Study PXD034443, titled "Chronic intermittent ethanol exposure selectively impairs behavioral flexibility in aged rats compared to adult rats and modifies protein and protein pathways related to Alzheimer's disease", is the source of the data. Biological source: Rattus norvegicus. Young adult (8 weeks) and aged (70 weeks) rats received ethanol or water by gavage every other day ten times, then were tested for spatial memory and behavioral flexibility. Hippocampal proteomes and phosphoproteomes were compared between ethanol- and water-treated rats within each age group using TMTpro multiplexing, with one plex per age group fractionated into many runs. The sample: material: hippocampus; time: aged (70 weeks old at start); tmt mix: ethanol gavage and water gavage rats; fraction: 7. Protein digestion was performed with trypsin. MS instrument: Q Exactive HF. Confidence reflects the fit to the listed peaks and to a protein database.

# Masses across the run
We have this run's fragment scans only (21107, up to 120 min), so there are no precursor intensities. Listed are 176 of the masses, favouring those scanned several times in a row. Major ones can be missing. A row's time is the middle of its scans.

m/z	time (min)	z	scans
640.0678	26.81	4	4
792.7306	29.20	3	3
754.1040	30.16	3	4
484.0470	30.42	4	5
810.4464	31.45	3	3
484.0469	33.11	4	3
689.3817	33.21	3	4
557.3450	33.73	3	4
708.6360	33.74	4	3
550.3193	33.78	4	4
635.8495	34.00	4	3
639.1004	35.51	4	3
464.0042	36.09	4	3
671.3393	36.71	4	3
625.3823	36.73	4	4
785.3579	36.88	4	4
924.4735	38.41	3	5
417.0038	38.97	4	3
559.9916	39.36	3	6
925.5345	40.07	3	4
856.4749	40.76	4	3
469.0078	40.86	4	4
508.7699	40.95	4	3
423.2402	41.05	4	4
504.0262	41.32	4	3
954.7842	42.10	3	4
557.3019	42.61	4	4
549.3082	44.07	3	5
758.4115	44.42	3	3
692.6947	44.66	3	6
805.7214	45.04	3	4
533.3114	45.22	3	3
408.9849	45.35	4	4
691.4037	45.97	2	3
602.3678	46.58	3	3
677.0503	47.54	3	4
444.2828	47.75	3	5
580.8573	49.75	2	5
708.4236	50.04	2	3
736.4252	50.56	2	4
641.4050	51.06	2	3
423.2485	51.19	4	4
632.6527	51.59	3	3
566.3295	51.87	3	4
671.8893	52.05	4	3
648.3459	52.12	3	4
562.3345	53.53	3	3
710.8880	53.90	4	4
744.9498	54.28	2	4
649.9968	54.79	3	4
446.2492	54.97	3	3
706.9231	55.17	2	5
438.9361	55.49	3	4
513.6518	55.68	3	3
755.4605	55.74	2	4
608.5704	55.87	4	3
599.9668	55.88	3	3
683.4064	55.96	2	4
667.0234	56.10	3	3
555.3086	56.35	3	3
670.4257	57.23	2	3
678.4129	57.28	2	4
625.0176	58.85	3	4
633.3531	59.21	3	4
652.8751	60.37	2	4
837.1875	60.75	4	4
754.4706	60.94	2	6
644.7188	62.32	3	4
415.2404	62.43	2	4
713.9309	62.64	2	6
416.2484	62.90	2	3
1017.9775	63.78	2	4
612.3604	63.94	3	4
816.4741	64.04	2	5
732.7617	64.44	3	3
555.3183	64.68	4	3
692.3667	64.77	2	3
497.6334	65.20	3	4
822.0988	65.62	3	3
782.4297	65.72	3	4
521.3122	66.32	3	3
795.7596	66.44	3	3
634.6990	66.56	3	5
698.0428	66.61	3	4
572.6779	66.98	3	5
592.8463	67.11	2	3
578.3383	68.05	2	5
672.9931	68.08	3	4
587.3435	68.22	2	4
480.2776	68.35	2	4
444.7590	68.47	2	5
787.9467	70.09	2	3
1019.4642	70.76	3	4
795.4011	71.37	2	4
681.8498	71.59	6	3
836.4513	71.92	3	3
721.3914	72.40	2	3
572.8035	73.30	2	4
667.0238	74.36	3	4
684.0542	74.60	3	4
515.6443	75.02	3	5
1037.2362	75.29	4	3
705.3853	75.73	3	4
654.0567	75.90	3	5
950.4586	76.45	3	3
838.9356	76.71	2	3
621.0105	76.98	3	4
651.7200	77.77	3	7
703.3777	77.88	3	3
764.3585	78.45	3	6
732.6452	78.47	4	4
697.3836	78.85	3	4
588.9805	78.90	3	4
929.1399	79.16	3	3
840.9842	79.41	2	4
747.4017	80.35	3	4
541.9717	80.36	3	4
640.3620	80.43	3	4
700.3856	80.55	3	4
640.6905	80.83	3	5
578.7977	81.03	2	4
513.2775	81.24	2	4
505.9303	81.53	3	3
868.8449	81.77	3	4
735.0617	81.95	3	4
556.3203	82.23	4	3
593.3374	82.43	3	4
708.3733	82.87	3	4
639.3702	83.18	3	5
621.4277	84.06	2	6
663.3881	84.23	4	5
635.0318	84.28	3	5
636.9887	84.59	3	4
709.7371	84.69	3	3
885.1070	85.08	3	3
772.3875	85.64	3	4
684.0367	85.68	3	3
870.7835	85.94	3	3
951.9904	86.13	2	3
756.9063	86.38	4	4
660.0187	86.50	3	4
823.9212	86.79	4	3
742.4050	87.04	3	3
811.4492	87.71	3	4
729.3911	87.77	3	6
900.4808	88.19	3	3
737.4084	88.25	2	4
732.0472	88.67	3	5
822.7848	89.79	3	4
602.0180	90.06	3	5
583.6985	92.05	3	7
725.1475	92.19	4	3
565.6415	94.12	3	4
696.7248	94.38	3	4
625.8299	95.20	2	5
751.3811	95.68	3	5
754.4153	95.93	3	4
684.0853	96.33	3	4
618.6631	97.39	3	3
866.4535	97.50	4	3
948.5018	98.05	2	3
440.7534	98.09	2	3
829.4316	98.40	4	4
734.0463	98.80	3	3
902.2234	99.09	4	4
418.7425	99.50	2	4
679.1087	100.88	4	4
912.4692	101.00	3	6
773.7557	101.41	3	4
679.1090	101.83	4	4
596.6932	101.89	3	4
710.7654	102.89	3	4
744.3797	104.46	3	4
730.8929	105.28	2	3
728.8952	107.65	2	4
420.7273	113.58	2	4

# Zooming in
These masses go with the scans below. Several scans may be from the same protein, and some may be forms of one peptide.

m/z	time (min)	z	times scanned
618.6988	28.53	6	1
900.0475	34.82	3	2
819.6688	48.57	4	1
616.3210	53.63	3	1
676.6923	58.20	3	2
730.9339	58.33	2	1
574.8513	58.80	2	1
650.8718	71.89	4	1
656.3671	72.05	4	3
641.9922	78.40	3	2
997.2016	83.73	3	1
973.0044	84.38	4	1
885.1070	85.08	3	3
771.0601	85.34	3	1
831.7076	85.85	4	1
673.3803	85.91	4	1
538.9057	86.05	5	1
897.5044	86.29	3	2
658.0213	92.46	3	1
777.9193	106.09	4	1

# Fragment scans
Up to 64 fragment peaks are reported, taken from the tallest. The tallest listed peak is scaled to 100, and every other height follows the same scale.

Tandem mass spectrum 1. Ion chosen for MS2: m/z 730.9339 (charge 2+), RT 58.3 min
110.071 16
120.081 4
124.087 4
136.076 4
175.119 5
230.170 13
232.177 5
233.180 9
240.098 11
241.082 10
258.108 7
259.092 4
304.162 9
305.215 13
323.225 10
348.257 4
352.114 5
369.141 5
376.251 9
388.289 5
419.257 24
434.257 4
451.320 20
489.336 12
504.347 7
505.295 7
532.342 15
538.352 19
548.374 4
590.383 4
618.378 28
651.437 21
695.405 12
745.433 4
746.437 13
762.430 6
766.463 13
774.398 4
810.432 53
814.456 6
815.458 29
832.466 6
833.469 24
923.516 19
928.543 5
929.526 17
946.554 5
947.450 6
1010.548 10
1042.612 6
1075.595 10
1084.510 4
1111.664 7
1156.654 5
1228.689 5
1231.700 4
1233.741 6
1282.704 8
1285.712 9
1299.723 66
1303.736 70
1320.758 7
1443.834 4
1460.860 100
Interpretation: (+304.21)-NIYDISK(+304.21)
Certainty: very high, 99%
Matched peaks: imm(Y) at 136.076, intact tag at 305.215, b1 at 419.257, y1 at 451.320, a2 at 504.347, b2 at 532.342, y2 at 538.352, y3 at 651.437, b3 at 695.405, y4 at 766.463, b4 at 810.432, b5 at 923.516, y5 at 929.526, b6 at 1010.548, y6 at 1042.612, precursor at 1460.860

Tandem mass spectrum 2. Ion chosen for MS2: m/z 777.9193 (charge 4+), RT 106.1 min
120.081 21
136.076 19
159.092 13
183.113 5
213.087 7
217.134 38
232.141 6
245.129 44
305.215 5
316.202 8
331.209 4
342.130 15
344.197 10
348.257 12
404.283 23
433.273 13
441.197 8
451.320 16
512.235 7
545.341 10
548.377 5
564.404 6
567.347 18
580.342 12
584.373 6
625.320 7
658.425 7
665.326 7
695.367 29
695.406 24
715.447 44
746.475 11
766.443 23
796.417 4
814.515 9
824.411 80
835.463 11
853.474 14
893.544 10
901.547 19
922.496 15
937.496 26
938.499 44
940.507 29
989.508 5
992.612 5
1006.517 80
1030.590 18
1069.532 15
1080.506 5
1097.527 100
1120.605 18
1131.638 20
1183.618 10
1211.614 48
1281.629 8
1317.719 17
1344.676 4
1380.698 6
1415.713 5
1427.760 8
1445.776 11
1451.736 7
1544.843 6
Interpretation: (+304.21)-VYQASSPDEVALVQWTESVGLTLVGR
Certainty: very high, 99%
Matched peaks: imm(Y) at 136.076, imm(W) at 159.092, y2 at 232.141, intact tag at 305.215, y3 at 331.209, PDE internal at 342.130, b1 at 404.283, PDEV internal at 441.197, PDEVA internal at 512.235, y5 at 545.341, b2 at 567.347, PDEVAL internal at 625.320, y6 at 658.425, b3 at 695.406, y7 at 715.447, b4 at 766.443, y8 at 814.515, b5-H2O at 835.463, b5 at 853.474, y9 at 901.547, b6-H2O at 922.496, b6 at 940.507, y10 at 1030.590, y11 at 1131.638, b9 at 1281.629, y12 at 1317.719, y25-NH3++ at 1344.676, b10 at 1380.698, y13-H2O at 1427.760, y13 at 1445.776, b11 at 1451.736, y14 at 1544.843

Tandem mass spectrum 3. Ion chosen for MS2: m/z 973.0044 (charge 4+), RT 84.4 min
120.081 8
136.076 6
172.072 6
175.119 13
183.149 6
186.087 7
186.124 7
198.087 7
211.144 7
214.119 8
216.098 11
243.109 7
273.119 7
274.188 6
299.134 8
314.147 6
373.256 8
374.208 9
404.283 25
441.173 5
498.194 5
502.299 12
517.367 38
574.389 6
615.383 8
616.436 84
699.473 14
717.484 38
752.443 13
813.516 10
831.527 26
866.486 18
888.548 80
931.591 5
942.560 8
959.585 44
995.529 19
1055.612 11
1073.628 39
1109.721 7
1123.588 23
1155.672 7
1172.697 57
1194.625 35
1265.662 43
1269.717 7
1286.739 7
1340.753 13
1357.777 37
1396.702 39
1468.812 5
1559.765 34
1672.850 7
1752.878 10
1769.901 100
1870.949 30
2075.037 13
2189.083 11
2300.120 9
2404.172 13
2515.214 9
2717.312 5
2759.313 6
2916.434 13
Interpretation: (+304.21)-VLVTNGANVNAQSQNGFTPLYMAAQENHLEVVR
Certainty: very high, 99%
Matched peaks: imm(F) at 120.081, imm(Y) at 136.076, NG internal at 172.072, y1 at 175.119, PL-CO internal at 183.149, AN internal at 186.087, NV-CO internal at 186.124, TN-H2O internal at 198.087, PL internal at 211.144, NV internal at 214.119, TN internal at 216.098, QN internal at 243.109, TNG internal at 273.119, y2 at 274.188, NAQ internal at 314.147, y3 at 373.256, PLY internal at 374.208, b1 at 404.283, y4 at 502.299, b2 at 517.367, y5 at 615.383, b3 at 616.436, b4-H2O at 699.473, b4 at 717.484, y6 at 752.443, b5-H2O at 813.516, b5 at 831.527, y7 at 866.486, b6 at 888.548, a7 at 931.591, b7-NH3 at 942.560, b7 at 959.585, y8 at 995.529, b8-H2O at 1055.612, b8 at 1073.628, y9 at 1123.588, b9-NH3 at 1155.672, b9 at 1172.697, y10 at 1194.625, y11 at 1265.662, b10-NH3 at 1269.717, b10 at 1286.739, b11-NH3 at 1340.753, b11 at 1357.777, y12 at 1396.702, b12-NH3 at 1468.812, y13 at 1559.765, y14 at 1672.850, y15-NH3 at 1752.878, y15 at 1769.901, y16 at 1870.949, y18 at 2075.037, y19 at 2189.083, y20-NH3 at 2300.120, y21 at 2404.172, y22-NH3 at 2515.214, y24 at 2717.312

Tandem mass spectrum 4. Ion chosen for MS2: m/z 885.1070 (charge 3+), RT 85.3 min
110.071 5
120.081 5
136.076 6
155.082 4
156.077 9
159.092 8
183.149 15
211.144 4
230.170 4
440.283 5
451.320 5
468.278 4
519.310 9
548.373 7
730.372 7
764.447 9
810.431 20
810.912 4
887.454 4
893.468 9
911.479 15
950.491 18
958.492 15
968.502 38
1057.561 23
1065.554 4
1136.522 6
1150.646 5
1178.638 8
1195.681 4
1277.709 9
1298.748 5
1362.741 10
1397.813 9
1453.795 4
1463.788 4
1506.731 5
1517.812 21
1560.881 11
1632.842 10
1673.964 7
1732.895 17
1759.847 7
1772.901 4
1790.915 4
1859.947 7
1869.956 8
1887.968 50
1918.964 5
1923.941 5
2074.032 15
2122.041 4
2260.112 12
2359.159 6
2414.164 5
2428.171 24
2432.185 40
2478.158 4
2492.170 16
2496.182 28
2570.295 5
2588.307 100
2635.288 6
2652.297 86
Interpretation: none found

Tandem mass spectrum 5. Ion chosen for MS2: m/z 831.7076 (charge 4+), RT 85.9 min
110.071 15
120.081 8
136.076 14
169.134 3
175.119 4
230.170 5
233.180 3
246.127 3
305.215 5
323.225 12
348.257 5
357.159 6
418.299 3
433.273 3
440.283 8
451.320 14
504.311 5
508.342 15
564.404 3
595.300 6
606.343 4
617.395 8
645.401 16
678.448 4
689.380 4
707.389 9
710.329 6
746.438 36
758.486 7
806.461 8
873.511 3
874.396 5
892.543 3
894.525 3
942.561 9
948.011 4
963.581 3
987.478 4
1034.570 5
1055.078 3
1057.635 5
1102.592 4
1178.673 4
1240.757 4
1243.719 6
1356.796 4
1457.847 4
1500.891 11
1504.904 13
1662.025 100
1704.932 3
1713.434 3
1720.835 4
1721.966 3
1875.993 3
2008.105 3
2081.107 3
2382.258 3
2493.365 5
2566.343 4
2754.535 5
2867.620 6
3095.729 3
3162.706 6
Interpretation: (+304.21)-QALEPVC(+57.02)ITLGDQHTLWALDIHGK(+304.21)
Certainty: very high, 99%
Matched peaks: imm(H) at 110.071, intact tag at 305.215, PVC(+57.02) internal at 357.159, b1 at 433.273, y1 at 451.320, b2 at 504.311, y2 at 508.342, b3 at 617.395, y3 at 645.401, b4 at 746.438, y4 at 758.486, y5 at 873.511, b6 at 942.561, y14++ at 948.011, y16++ at 1055.078, y7 at 1057.635, b7 at 1102.592, y8 at 1243.719, y9 at 1356.796, y10 at 1457.847, y15 at 2008.105, b16 at 2081.107, y18 at 2382.258, b20 at 2566.343

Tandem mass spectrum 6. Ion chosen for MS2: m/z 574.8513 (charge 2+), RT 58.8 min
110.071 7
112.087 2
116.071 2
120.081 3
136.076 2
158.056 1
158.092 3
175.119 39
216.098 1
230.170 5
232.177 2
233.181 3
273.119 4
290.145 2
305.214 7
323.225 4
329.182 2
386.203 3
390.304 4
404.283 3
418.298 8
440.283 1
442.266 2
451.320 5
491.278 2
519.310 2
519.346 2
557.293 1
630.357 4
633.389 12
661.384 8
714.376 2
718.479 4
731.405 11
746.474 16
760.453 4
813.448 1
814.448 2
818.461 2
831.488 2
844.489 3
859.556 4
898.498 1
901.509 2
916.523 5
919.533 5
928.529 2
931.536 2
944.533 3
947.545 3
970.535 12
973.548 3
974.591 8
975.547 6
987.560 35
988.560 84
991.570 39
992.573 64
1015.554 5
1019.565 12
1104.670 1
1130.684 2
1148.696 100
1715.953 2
Interpretation: (+304.21)-ITGGLLDR
Certainty: very high, 99%
Matched peaks: imm(R-NH3) at 112.087, y1-NH3 at 158.092, y1 at 175.119, TGG internal at 216.098, y2-NH3 at 273.119, y2 at 290.145, intact tag at 305.214, TGGL internal at 329.182, y3-NH3 at 386.203, a1 at 390.304, b1 at 418.298, b2 at 519.346, y6 at 630.357, b4 at 633.389, y7-NH3 at 714.376, a5 at 718.479, y7 at 731.405, b5 at 746.474, b6 at 859.556, b7 at 974.591, precursor at 1148.696

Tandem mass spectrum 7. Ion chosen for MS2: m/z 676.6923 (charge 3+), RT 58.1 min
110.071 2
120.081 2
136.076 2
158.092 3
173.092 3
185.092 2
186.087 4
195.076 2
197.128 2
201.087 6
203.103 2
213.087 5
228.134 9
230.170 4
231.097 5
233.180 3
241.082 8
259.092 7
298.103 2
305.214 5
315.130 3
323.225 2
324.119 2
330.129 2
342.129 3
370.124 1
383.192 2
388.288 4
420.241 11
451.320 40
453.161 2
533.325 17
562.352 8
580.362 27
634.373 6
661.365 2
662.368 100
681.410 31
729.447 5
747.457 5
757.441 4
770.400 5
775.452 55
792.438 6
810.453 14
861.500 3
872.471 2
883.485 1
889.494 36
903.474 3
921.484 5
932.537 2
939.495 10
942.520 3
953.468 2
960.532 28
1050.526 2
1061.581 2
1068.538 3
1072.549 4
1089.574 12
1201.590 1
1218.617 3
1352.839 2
Interpretation: (+304.21)-DLEINAEEETEK(+304.21)
Certainty: very high, 99%
Matched peaks: NA-CO internal at 158.092, AE-CO internal at 173.092, NA internal at 186.087, AE internal at 201.087, ET-CO internal at 203.103, ET-H2O internal at 213.087, IN internal at 228.134, ET internal at 231.097, EE-H2O internal at 241.082, EE internal at 259.092, intact tag at 305.214, NAE internal at 315.130, AEE internal at 330.129, b1 at 420.241, y1 at 451.320, b2 at 533.325, y2-H2O at 562.352, y2 at 580.362, a3 at 634.373, b3 at 662.368, y3 at 681.410, a4 at 747.457, b4-H2O at 757.441, b4 at 775.452, y4-H2O at 792.438, y4 at 810.453, a5 at 861.500, b5-NH3 at 872.471, b5 at 889.494, y5-H2O at 921.484, a6 at 932.537, y5 at 939.495, b6-H2O at 942.520, b6 at 960.532, y6-H2O at 1050.526, a7 at 1061.581, y6 at 1068.538, b7-NH3 at 1072.549, b7 at 1089.574, b8-NH3 at 1201.590, b8 at 1218.617

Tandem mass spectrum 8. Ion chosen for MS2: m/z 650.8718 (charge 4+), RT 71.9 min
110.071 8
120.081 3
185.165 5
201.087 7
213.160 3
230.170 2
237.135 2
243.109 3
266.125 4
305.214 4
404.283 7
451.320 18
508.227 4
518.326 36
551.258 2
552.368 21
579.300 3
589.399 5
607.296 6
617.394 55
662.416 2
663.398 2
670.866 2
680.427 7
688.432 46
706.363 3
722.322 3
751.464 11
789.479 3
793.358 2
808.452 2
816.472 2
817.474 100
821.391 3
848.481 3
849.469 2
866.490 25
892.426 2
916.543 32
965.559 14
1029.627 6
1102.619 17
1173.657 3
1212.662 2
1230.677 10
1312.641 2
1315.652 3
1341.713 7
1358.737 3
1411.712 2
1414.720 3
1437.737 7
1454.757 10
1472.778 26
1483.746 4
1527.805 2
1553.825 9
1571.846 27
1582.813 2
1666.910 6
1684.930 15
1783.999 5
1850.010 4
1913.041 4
Interpretation: (+304.21)-VNVAEVLVNQGAHVDAQTK(+304.21)
Certainty: very high, 99%
Matched peaks: imm(H) at 110.071, VL-CO internal at 185.165, AE internal at 201.087, VL internal at 213.160, HV internal at 237.135, NQ internal at 243.109, GAH internal at 266.125, intact tag at 305.214, b1 at 404.283, y1 at 451.320, b2 at 518.326, y2 at 552.368, a3 at 589.399, b3 at 617.394, y3-H2O at 662.416, y3-NH3 at 663.398, y10-H2O++ at 670.866, y3 at 680.427, b4 at 688.432, y4 at 751.464, a5 at 789.479, b5 at 817.474, y5-H2O at 848.481, y5-NH3 at 849.469, y5 at 866.490, b6 at 916.543, y6 at 965.559, b7 at 1029.627, y7 at 1102.619, y8 at 1173.657, y9-H2O at 1212.662, y9 at 1230.677, y10-NH3 at 1341.713, y10 at 1358.737, y11-H2O at 1454.757, y11 at 1472.778, y12-H2O at 1553.825, y12 at 1571.846, y13-H2O at 1666.910, y13 at 1684.930, y14 at 1783.999, b15 at 1850.010, y15 at 1913.041

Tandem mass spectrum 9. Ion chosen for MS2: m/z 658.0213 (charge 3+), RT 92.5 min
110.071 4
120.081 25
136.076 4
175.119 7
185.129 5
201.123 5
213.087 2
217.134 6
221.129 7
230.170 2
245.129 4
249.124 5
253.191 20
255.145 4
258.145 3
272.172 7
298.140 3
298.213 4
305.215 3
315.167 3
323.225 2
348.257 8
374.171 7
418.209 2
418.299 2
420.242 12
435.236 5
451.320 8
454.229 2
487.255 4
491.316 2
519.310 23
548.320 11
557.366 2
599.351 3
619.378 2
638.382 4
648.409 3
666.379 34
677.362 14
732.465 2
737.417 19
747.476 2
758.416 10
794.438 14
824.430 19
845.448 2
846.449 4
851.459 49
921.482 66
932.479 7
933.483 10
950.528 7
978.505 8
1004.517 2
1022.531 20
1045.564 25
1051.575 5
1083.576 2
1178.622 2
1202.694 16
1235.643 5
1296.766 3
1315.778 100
Interpretation: (+304.21)-DVFAGGVTPFELYPR
Certainty: very high, 99%
Matched peaks: imm(F) at 120.081, imm(Y) at 136.076, y1 at 175.119, VT internal at 201.123, PF-CO internal at 217.134, PF internal at 245.129, y2-NH3 at 255.145, GVT internal at 258.145, y2 at 272.172, intact tag at 305.215, GGVT internal at 315.167, PFE internal at 374.171, y3-NH3 at 418.209, b1 at 420.242, y3 at 435.236, PFEL internal at 487.255, a2 at 491.316, b2 at 519.310, y4 at 548.320, a3 at 638.382, b3 at 666.379, y5 at 677.362, b4 at 737.417, b5 at 794.438, y6 at 824.430, b6 at 851.459, y7 at 921.482, b7 at 950.528, y8-H2O at 1004.517, y8 at 1022.531, b8 at 1051.575, y10 at 1178.622, y11 at 1235.643

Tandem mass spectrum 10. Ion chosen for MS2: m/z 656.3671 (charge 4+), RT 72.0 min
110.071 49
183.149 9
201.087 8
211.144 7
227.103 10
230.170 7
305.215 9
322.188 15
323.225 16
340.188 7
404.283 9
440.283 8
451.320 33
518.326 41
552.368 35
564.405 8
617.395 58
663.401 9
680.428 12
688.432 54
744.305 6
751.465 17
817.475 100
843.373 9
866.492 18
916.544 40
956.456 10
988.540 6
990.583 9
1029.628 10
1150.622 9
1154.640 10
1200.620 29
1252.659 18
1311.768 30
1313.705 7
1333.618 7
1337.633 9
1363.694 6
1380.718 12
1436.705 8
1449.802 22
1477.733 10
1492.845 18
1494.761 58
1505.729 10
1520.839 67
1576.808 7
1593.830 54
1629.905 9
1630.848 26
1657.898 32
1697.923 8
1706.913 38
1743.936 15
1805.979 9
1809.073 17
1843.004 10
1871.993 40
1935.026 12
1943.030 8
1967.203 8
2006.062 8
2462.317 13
Interpretation: unidentified

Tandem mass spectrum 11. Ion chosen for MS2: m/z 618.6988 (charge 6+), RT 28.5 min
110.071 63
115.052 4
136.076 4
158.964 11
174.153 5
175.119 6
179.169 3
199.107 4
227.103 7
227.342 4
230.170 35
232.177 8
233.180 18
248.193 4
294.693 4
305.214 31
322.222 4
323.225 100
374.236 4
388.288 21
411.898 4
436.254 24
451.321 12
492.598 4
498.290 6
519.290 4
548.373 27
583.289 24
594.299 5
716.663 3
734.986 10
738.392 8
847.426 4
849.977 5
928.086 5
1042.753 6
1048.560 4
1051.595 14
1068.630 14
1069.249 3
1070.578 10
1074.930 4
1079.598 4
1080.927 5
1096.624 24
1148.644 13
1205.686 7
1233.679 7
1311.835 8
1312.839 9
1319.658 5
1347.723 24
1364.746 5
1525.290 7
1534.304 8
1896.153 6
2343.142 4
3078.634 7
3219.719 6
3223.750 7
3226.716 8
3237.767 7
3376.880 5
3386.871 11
Interpretation: no confident match

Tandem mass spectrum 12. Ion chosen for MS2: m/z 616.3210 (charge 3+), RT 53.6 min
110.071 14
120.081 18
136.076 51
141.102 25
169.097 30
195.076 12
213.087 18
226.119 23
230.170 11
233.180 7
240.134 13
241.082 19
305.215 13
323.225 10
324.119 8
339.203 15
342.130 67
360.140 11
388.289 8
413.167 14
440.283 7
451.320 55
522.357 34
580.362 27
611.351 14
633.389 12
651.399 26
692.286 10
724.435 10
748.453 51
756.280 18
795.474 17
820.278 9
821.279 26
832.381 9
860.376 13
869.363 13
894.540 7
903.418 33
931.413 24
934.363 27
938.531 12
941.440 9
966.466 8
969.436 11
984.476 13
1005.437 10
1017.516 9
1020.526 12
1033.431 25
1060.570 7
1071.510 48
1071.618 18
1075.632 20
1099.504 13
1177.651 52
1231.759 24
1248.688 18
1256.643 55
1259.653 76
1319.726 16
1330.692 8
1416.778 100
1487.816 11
Interpretation: no reliable match

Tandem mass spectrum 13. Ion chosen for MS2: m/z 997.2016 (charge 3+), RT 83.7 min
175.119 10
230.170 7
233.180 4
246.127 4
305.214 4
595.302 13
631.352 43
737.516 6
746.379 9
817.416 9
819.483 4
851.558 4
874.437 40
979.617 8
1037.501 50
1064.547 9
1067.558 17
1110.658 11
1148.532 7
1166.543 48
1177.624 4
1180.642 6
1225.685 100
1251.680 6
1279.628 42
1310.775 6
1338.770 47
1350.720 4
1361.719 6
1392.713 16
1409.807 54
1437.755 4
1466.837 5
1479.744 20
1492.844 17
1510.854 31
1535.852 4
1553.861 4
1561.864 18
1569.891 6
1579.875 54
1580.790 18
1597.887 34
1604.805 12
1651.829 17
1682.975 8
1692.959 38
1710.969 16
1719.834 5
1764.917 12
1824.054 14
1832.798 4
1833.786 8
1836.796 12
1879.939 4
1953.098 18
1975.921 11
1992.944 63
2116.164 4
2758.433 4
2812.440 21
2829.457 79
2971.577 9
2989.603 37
Interpretation: (+304.21)-K(+304.21)NQMDIATSLLEYGADANAVTR
Certainty: very high, 99%
Matched peaks: y1 at 175.119, intact tag at 305.214, y6 at 631.352, b1 at 737.516, y7 at 746.379, y8 at 817.416, b2 at 851.558, y9 at 874.437, b3 at 979.617, y10 at 1037.501, b4 at 1110.658, y11-H2O at 1148.532, y11 at 1166.543, b5 at 1225.685, y12 at 1279.628, a6 at 1310.775, b6 at 1338.770, y13 at 1392.713, b7 at 1409.807, y14 at 1479.744, b8-H2O at 1492.844, b8 at 1510.854, a9 at 1569.891, b9-H2O at 1579.875, y15 at 1580.790, b9 at 1597.887, y16 at 1651.829, a10 at 1682.975, b10-H2O at 1692.959, b10 at 1710.969, y17 at 1764.917, b11 at 1824.054, y18 at 1879.939, b12 at 1953.098, b13 at 2116.164, precursor at 2989.603

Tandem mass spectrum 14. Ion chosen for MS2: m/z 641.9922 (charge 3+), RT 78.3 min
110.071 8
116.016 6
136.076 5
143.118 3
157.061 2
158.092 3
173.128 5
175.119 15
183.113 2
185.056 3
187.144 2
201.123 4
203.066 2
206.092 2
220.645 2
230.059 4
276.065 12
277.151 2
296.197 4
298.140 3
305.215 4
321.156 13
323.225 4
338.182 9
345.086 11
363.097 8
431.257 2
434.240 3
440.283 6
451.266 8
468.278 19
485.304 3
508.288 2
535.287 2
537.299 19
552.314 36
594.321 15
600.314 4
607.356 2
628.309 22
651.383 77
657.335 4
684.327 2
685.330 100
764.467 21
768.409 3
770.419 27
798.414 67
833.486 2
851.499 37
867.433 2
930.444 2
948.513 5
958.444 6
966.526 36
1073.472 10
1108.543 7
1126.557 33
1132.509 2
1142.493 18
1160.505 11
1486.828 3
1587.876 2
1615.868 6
Interpretation: (+304.21)-YC(+57.02)GLC(+57.02)DSIVTIYR
Certainty: very high, 99%
Matched peaks: imm(Y) at 136.076, y1-NH3 at 158.092, SI-CO internal at 173.128, y1 at 175.119, SI-H2O internal at 183.113, DS-H2O internal at 185.056, SI internal at 201.123, DS internal at 203.066, C(+57.02)D internal at 276.065, intact tag at 305.215, y2-NH3 at 321.156, y2 at 338.182, C(+57.02)DS-H2O internal at 345.086, C(+57.02)DS internal at 363.097, y3-NH3 at 434.240, a1 at 440.283, y3 at 451.266, b1 at 468.278, y4-NH3 at 535.287, y4 at 552.314, a2 at 600.314, b2 at 628.309, y5 at 651.383, a3 at 657.335, b3 at 685.330, y6 at 764.467, a4 at 770.419, b4 at 798.414, y7-H2O at 833.486, y7 at 851.499, a5 at 930.444, y8-H2O at 948.513, b5 at 958.444, y8 at 966.526, b6 at 1073.472, y9-H2O at 1108.543, y9 at 1126.557, a7 at 1132.509, b7-H2O at 1142.493, b7 at 1160.505

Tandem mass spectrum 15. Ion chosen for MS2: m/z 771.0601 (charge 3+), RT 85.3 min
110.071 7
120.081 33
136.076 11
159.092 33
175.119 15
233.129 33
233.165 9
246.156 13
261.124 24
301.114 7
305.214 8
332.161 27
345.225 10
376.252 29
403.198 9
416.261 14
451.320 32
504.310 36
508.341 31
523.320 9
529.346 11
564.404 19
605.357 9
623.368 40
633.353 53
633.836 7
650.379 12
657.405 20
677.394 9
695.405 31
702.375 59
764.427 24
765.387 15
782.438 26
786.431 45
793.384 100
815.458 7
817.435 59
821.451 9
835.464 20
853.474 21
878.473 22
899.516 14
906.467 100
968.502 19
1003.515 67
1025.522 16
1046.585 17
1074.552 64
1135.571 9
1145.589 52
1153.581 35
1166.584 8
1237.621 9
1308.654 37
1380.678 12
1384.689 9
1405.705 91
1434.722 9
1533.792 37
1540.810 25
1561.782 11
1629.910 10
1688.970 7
Interpretation: (+304.21)-AQEC(+57.02)LPYAAWC(+57.02)QLAVAR
Certainty: very high, 99%
Matched peaks: imm(Y) at 136.076, imm(W) at 159.092, y1 at 175.119, PY-CO internal at 233.129, y2 at 246.156, PY internal at 261.124, intact tag at 305.214, PYA internal at 332.161, y3 at 345.225, b1 at 376.252, PYAA internal at 403.198, y4 at 416.261, b2 at 504.310, y5 at 529.346, a3 at 605.357, b3 at 633.353, y6 at 657.405, precursor-NH3+++ at 765.387, b4 at 793.384, y7 at 817.435, a5 at 878.473, b5 at 906.467, b6 at 1003.515, y9 at 1074.552, y10 at 1145.589, b7 at 1166.584, b8 at 1237.621, b9 at 1308.654, y12 at 1405.705

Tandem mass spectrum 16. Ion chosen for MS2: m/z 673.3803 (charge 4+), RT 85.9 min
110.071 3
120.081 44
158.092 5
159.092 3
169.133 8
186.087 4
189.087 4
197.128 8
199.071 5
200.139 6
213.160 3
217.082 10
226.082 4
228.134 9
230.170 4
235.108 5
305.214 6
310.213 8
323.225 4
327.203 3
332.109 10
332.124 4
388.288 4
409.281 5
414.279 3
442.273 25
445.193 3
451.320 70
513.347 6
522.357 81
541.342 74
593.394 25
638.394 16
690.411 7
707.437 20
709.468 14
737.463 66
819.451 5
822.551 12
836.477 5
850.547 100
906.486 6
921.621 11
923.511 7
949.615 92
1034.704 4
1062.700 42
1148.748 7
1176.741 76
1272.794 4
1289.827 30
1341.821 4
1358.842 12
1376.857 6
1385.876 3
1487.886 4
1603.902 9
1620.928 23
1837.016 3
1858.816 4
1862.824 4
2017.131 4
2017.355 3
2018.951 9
Interpretation: (+304.21)-HVPVLVLNISEDFSENAAK(+304.21)
Certainty: very high, 99%
Matched peaks: imm(H) at 110.071, imm(F) at 120.081, NA-CO internal at 158.092, VP-CO internal at 169.133, NA internal at 186.087, SE-CO internal at 189.087, VP internal at 197.128, SE-H2O internal at 199.071, LN-CO internal at 200.139, VL internal at 213.160, SE internal at 217.082, LN internal at 228.134, FS internal at 235.108, intact tag at 305.214, PVL internal at 310.213, VLN internal at 327.203, SED internal at 332.109, VPVL internal at 409.281, a1 at 414.279, b1 at 442.273, ISED internal at 445.193, y1 at 451.320, a2 at 513.347, y2 at 522.357, b2 at 541.342, y3 at 593.394, b3 at 638.394, y4-NH3 at 690.411, y4 at 707.437, a4 at 709.468, b4 at 737.463, y5-NH3 at 819.451, a5 at 822.551, y5 at 836.477, b5 at 850.547, y6-NH3 at 906.486, a6 at 921.621, y6 at 923.511, b6 at 949.615, a7 at 1034.704, b7 at 1062.700, a8 at 1148.748, b8 at 1176.741, b9-NH3 at 1272.794, b9 at 1289.827, b10-H2O at 1358.842, b10 at 1376.857, b11-H2O at 1487.886, b12-NH3 at 1603.902, b12 at 1620.928, b14-H2O at 1837.016

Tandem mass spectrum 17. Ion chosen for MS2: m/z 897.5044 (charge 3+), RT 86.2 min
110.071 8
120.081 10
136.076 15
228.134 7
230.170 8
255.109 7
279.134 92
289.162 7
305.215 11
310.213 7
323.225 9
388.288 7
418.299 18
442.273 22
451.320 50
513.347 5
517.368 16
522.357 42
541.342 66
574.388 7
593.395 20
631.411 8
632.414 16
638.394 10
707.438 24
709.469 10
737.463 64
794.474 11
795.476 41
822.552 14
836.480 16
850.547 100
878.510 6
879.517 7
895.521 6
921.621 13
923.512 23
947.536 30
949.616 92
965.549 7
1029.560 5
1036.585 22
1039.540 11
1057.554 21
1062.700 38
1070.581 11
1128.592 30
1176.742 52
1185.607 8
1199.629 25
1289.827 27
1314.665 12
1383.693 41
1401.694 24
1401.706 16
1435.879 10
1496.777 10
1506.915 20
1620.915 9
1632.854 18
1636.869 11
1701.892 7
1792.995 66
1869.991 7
The same neutral mass as scan 16, in a different charge state and at about the same time. Recurring here: scan 16's b9, b12, y1, y2, y3, y4, y5 and y6.
Interpretation: (+304.21)-HVPVLVLNISEDFSENAAK(+304.21)
Certainty: very high, 99%
Matched peaks: imm(H) at 110.071, imm(F) at 120.081, LN internal at 228.134, intact tag at 305.215, PVL internal at 310.213, b1 at 442.273, y1 at 451.320, a2 at 513.347, y2 at 522.357, b2 at 541.342, y3 at 593.395, b3 at 638.394, y4 at 707.438, a4 at 709.469, b4 at 737.463, a5 at 822.552, y5 at 836.480, b5 at 850.547, a6 at 921.621, y6 at 923.512, b6 at 949.616, b7 at 1062.700, y7 at 1070.581, b8 at 1176.742, y8 at 1185.607, b9 at 1289.827, y10 at 1401.694, b12 at 1620.915

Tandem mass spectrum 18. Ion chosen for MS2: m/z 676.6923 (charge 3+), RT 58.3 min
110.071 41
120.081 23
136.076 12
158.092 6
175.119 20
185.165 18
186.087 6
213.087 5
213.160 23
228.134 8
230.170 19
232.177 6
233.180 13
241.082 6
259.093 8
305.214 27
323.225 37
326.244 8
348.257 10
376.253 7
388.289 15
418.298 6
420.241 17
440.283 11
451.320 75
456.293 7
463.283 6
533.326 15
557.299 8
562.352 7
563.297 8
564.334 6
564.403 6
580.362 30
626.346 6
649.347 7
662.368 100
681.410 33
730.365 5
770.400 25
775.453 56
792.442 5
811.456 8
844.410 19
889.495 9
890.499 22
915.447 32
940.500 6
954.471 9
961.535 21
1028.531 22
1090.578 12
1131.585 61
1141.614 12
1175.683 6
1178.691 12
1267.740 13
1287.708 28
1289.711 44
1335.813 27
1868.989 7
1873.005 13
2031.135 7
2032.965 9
Same precursor as scan 7 and at about the same time. Recurring here: scan 7's b1, b2, b3, b4, b5, y1, y2 and y3.
Interpretation: (+304.21)-DLEINAEEETEK(+304.21)
Certainty: very high, 99%
Matched peaks: intact tag at 305.214, b1 at 420.241, y1 at 451.320, b2 at 533.326, y2-H2O at 562.352, y2 at 580.362, b3 at 662.368, y3 at 681.410, b4 at 775.453, y4-H2O at 792.442, b5 at 889.495

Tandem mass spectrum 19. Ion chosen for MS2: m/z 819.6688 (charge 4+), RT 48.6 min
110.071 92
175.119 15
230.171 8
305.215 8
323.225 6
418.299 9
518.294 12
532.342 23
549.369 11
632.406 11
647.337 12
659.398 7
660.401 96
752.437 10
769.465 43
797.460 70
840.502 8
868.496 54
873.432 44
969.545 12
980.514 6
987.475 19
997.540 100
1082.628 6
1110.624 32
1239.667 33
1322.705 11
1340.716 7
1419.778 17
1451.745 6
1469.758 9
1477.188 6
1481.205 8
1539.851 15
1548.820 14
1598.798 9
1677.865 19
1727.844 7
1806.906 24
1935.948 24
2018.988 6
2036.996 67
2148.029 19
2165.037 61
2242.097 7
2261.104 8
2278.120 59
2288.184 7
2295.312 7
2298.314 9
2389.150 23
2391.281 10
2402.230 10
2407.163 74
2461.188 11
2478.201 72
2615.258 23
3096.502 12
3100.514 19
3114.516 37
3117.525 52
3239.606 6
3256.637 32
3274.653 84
Interpretation: (+304.21)-LNQHAELETEEEEK(+304.21)NPEELTER
Certainty: very high, 99%
Matched peaks: imm(H) at 110.071, y1 at 175.119, intact tag at 305.215, b1 at 418.299, y4 at 518.294, b2 at 532.342, a3 at 632.406, y5 at 647.337, b3 at 660.401, a4 at 769.465, b4 at 797.460, a5 at 840.502, b5 at 868.496, y7 at 873.432, a6 at 969.545, b6-NH3 at 980.514, y8 at 987.475, b6 at 997.540, a7 at 1082.628, b7 at 1110.624, b8 at 1239.667, b9-H2O at 1322.705, b9 at 1340.716, y9 at 1419.778, b10-H2O at 1451.745, b10 at 1469.758, y10 at 1548.820, b11 at 1598.798, y11 at 1677.865, b12 at 1727.844, y12 at 1806.906, y13 at 1935.948, y14-H2O at 2018.988, y14 at 2036.996, y15-H2O at 2148.029, y16-H2O at 2261.104, y18-H2O at 2461.188

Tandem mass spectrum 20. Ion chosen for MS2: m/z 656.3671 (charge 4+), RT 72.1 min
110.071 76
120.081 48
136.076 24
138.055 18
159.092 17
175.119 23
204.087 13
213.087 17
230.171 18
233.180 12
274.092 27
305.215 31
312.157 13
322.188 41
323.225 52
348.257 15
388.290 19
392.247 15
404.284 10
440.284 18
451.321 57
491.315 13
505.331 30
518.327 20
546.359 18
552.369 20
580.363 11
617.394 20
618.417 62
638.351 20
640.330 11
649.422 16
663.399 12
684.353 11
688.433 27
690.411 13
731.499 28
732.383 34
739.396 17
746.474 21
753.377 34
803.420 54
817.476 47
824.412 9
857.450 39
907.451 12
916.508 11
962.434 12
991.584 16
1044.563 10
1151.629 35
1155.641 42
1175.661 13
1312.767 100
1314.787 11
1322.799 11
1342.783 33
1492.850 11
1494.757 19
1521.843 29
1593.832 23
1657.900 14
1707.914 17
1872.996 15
Against scan 8, the neutral mass is about 21.98 Da heavier. Shared peaks include scan 8's b1, b2, b3, b4, b5, y1 and y2. Moved by the same mass: that scan's y11 to 1494.757, y12 to 1593.832.
Interpretation: (+304.21)-VNVAEVLVNQGAHVDAQTK(+304.21) and a sodium ion in place of a proton (+21.982 Da), position not fixed by the fragments
Certainty: high, 90%
Matched peaks: imm(H) at 110.071, intact tag at 305.215, b1 at 404.284, y1 at 451.321, b2 at 518.327, y2 at 552.369, b3 at 617.394, y3-NH3 at 663.399, b4 at 688.433, b5 at 817.476, y17-NH3++ at 1044.563, y11 at 1494.757, y12 at 1593.832

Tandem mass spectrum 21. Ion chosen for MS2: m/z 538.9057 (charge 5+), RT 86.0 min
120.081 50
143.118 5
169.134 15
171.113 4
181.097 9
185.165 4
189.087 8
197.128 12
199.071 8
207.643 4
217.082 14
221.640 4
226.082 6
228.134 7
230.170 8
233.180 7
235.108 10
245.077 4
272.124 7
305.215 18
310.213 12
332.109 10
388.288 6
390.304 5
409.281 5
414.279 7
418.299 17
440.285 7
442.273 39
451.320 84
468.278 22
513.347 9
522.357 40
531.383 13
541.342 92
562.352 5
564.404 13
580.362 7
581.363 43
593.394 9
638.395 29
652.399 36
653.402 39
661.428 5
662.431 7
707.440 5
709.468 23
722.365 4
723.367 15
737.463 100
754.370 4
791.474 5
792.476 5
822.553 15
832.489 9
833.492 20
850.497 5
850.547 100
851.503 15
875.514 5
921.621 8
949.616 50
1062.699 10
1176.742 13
The same neutral mass as scan 16, at another charge and at about the same time. Shared peaks include scan 16's b5, b6, b7, b8, y1, y2, y3 and y4.
Interpretation: (+304.21)-HVPVLVLNISEDFSENAAK(+304.21)
Certainty: very high, 99%
Matched peaks: imm(F) at 120.081, VP-CO internal at 169.134, SE-CO internal at 189.087, VP internal at 197.128, SE-H2O internal at 199.071, SE internal at 217.082, b1++ at 221.640, LN internal at 228.134, FS internal at 235.108, ED internal at 245.077, intact tag at 305.215, PVL internal at 310.213, SED internal at 332.109, VPVL internal at 409.281, a1 at 414.279, LVLN internal at 440.285, b1 at 442.273, y1 at 451.320, a2 at 513.347, y2 at 522.357, b2 at 541.342, b8-NH3++ at 580.362, y3 at 593.394, b3 at 638.395, y4 at 707.440, a4 at 709.468, b4 at 737.463, a5 at 822.553, b5 at 850.547, a6 at 921.621, b6 at 949.616, b7 at 1062.699, b8 at 1176.742

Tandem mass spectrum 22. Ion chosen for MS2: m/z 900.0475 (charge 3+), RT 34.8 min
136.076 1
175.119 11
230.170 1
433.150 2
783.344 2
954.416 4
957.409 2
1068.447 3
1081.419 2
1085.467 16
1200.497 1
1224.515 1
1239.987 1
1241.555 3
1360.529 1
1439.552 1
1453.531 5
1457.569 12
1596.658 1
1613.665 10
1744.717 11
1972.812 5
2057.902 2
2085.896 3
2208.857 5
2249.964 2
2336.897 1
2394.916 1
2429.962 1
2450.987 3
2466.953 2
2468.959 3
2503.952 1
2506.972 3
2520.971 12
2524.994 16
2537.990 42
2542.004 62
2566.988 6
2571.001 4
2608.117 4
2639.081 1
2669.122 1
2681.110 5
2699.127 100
Interpretation: (+304.21)-GESC(+57.02)SEMRPC(+57.02)DQSSGLYC(+57.02)DR
Certainty: very high, 99%
Matched peaks: imm(Y) at 136.076, y1 at 175.119, y3-NH3 at 433.150, y6 at 783.344, b6 at 954.416, y8 at 957.409, y9-NH3 at 1068.447, y10 at 1200.497, b8 at 1241.555, y11 at 1360.529, y12 at 1457.569, b11 at 1613.665, y14 at 1744.717, b15 at 1972.812, a16 at 2057.902, b16 at 2085.896, y19 at 2336.897, b19-NH3 at 2506.972

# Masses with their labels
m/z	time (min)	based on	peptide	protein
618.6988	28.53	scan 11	not assigned	-
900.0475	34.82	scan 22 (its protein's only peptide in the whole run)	(+304.21)-GESC(+57.02)SEMRPC(+57.02)DQSSGLYC(+57.02)DR	Ccn3 (rests on one peptide)
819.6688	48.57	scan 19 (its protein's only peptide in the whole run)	(+304.21)-LNQHAELETEEEEK(+304.21)NPEELTER	Kcnj6 (rests on one peptide)
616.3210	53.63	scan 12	not assigned	-
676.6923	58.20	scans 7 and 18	(+304.21)-DLEINAEEETEK(+304.21)	Ank3
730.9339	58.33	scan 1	(+304.21)-NIYDISK(+304.21)	Mta1
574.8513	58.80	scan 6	(+304.21)-ITGGLLDR	Ank3
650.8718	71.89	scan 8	(+304.21)-VNVAEVLVNQGAHVDAQTK(+304.21)	Ank3
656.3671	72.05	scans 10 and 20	(+304.21)-VNVAEVLVNQGAHVDAQTK(+304.21) and a sodium ion in place of a proton (+21.982 Da), position not fixed by the fragments	Ank3
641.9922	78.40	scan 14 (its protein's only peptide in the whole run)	(+304.21)-YC(+57.02)GLC(+57.02)DSIVTIYR	Mtch2 (rests on one peptide)
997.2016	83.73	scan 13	(+304.21)-K(+304.21)NQMDIATSLLEYGADANAVTR	Ank3
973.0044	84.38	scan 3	(+304.21)-VLVTNGANVNAQSQNGFTPLYMAAQENHLEVVR	Ank3
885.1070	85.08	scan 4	not assigned	-
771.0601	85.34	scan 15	(+304.21)-AQEC(+57.02)LPYAAWC(+57.02)QLAVAR	F8a1
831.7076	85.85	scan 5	(+304.21)-QALEPVC(+57.02)ITLGDQHTLWALDIHGK(+304.21)	Tecpr2
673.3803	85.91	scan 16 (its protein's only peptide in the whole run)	(+304.21)-HVPVLVLNISEDFSENAAK(+304.21)	Dguok (rests on one peptide)
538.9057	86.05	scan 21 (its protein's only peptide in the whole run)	(+304.21)-HVPVLVLNISEDFSENAAK(+304.21)	Dguok (rests on one peptide)
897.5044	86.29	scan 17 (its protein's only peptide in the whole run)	(+304.21)-HVPVLVLNISEDFSENAAK(+304.21)	Dguok (rests on one peptide)
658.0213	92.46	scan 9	(+304.21)-DVFAGGVTPFELYPR	Tecpr2
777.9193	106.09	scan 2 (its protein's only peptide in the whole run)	(+304.21)-VYQASSPDEVALVQWTESVGLTLVGR	Atp9a (rests on one peptide)

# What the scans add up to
- Scans 3, 6, 7, 8, 13, 18 and 20: 5 peptides of Ankyrin-3 (Ank3, O70511). These scans cover residues 13-24, 125-157, 649-670, 718-736 and 2464-2471 of its 2622 residues.
- Scans 5 and 9: 2 peptides of Tectonin beta-propeller repeat containing 2 (Tecpr2, A0ABK0LI88). These scans cover residues 323-337 and 1052-1075 of its 1481 residues.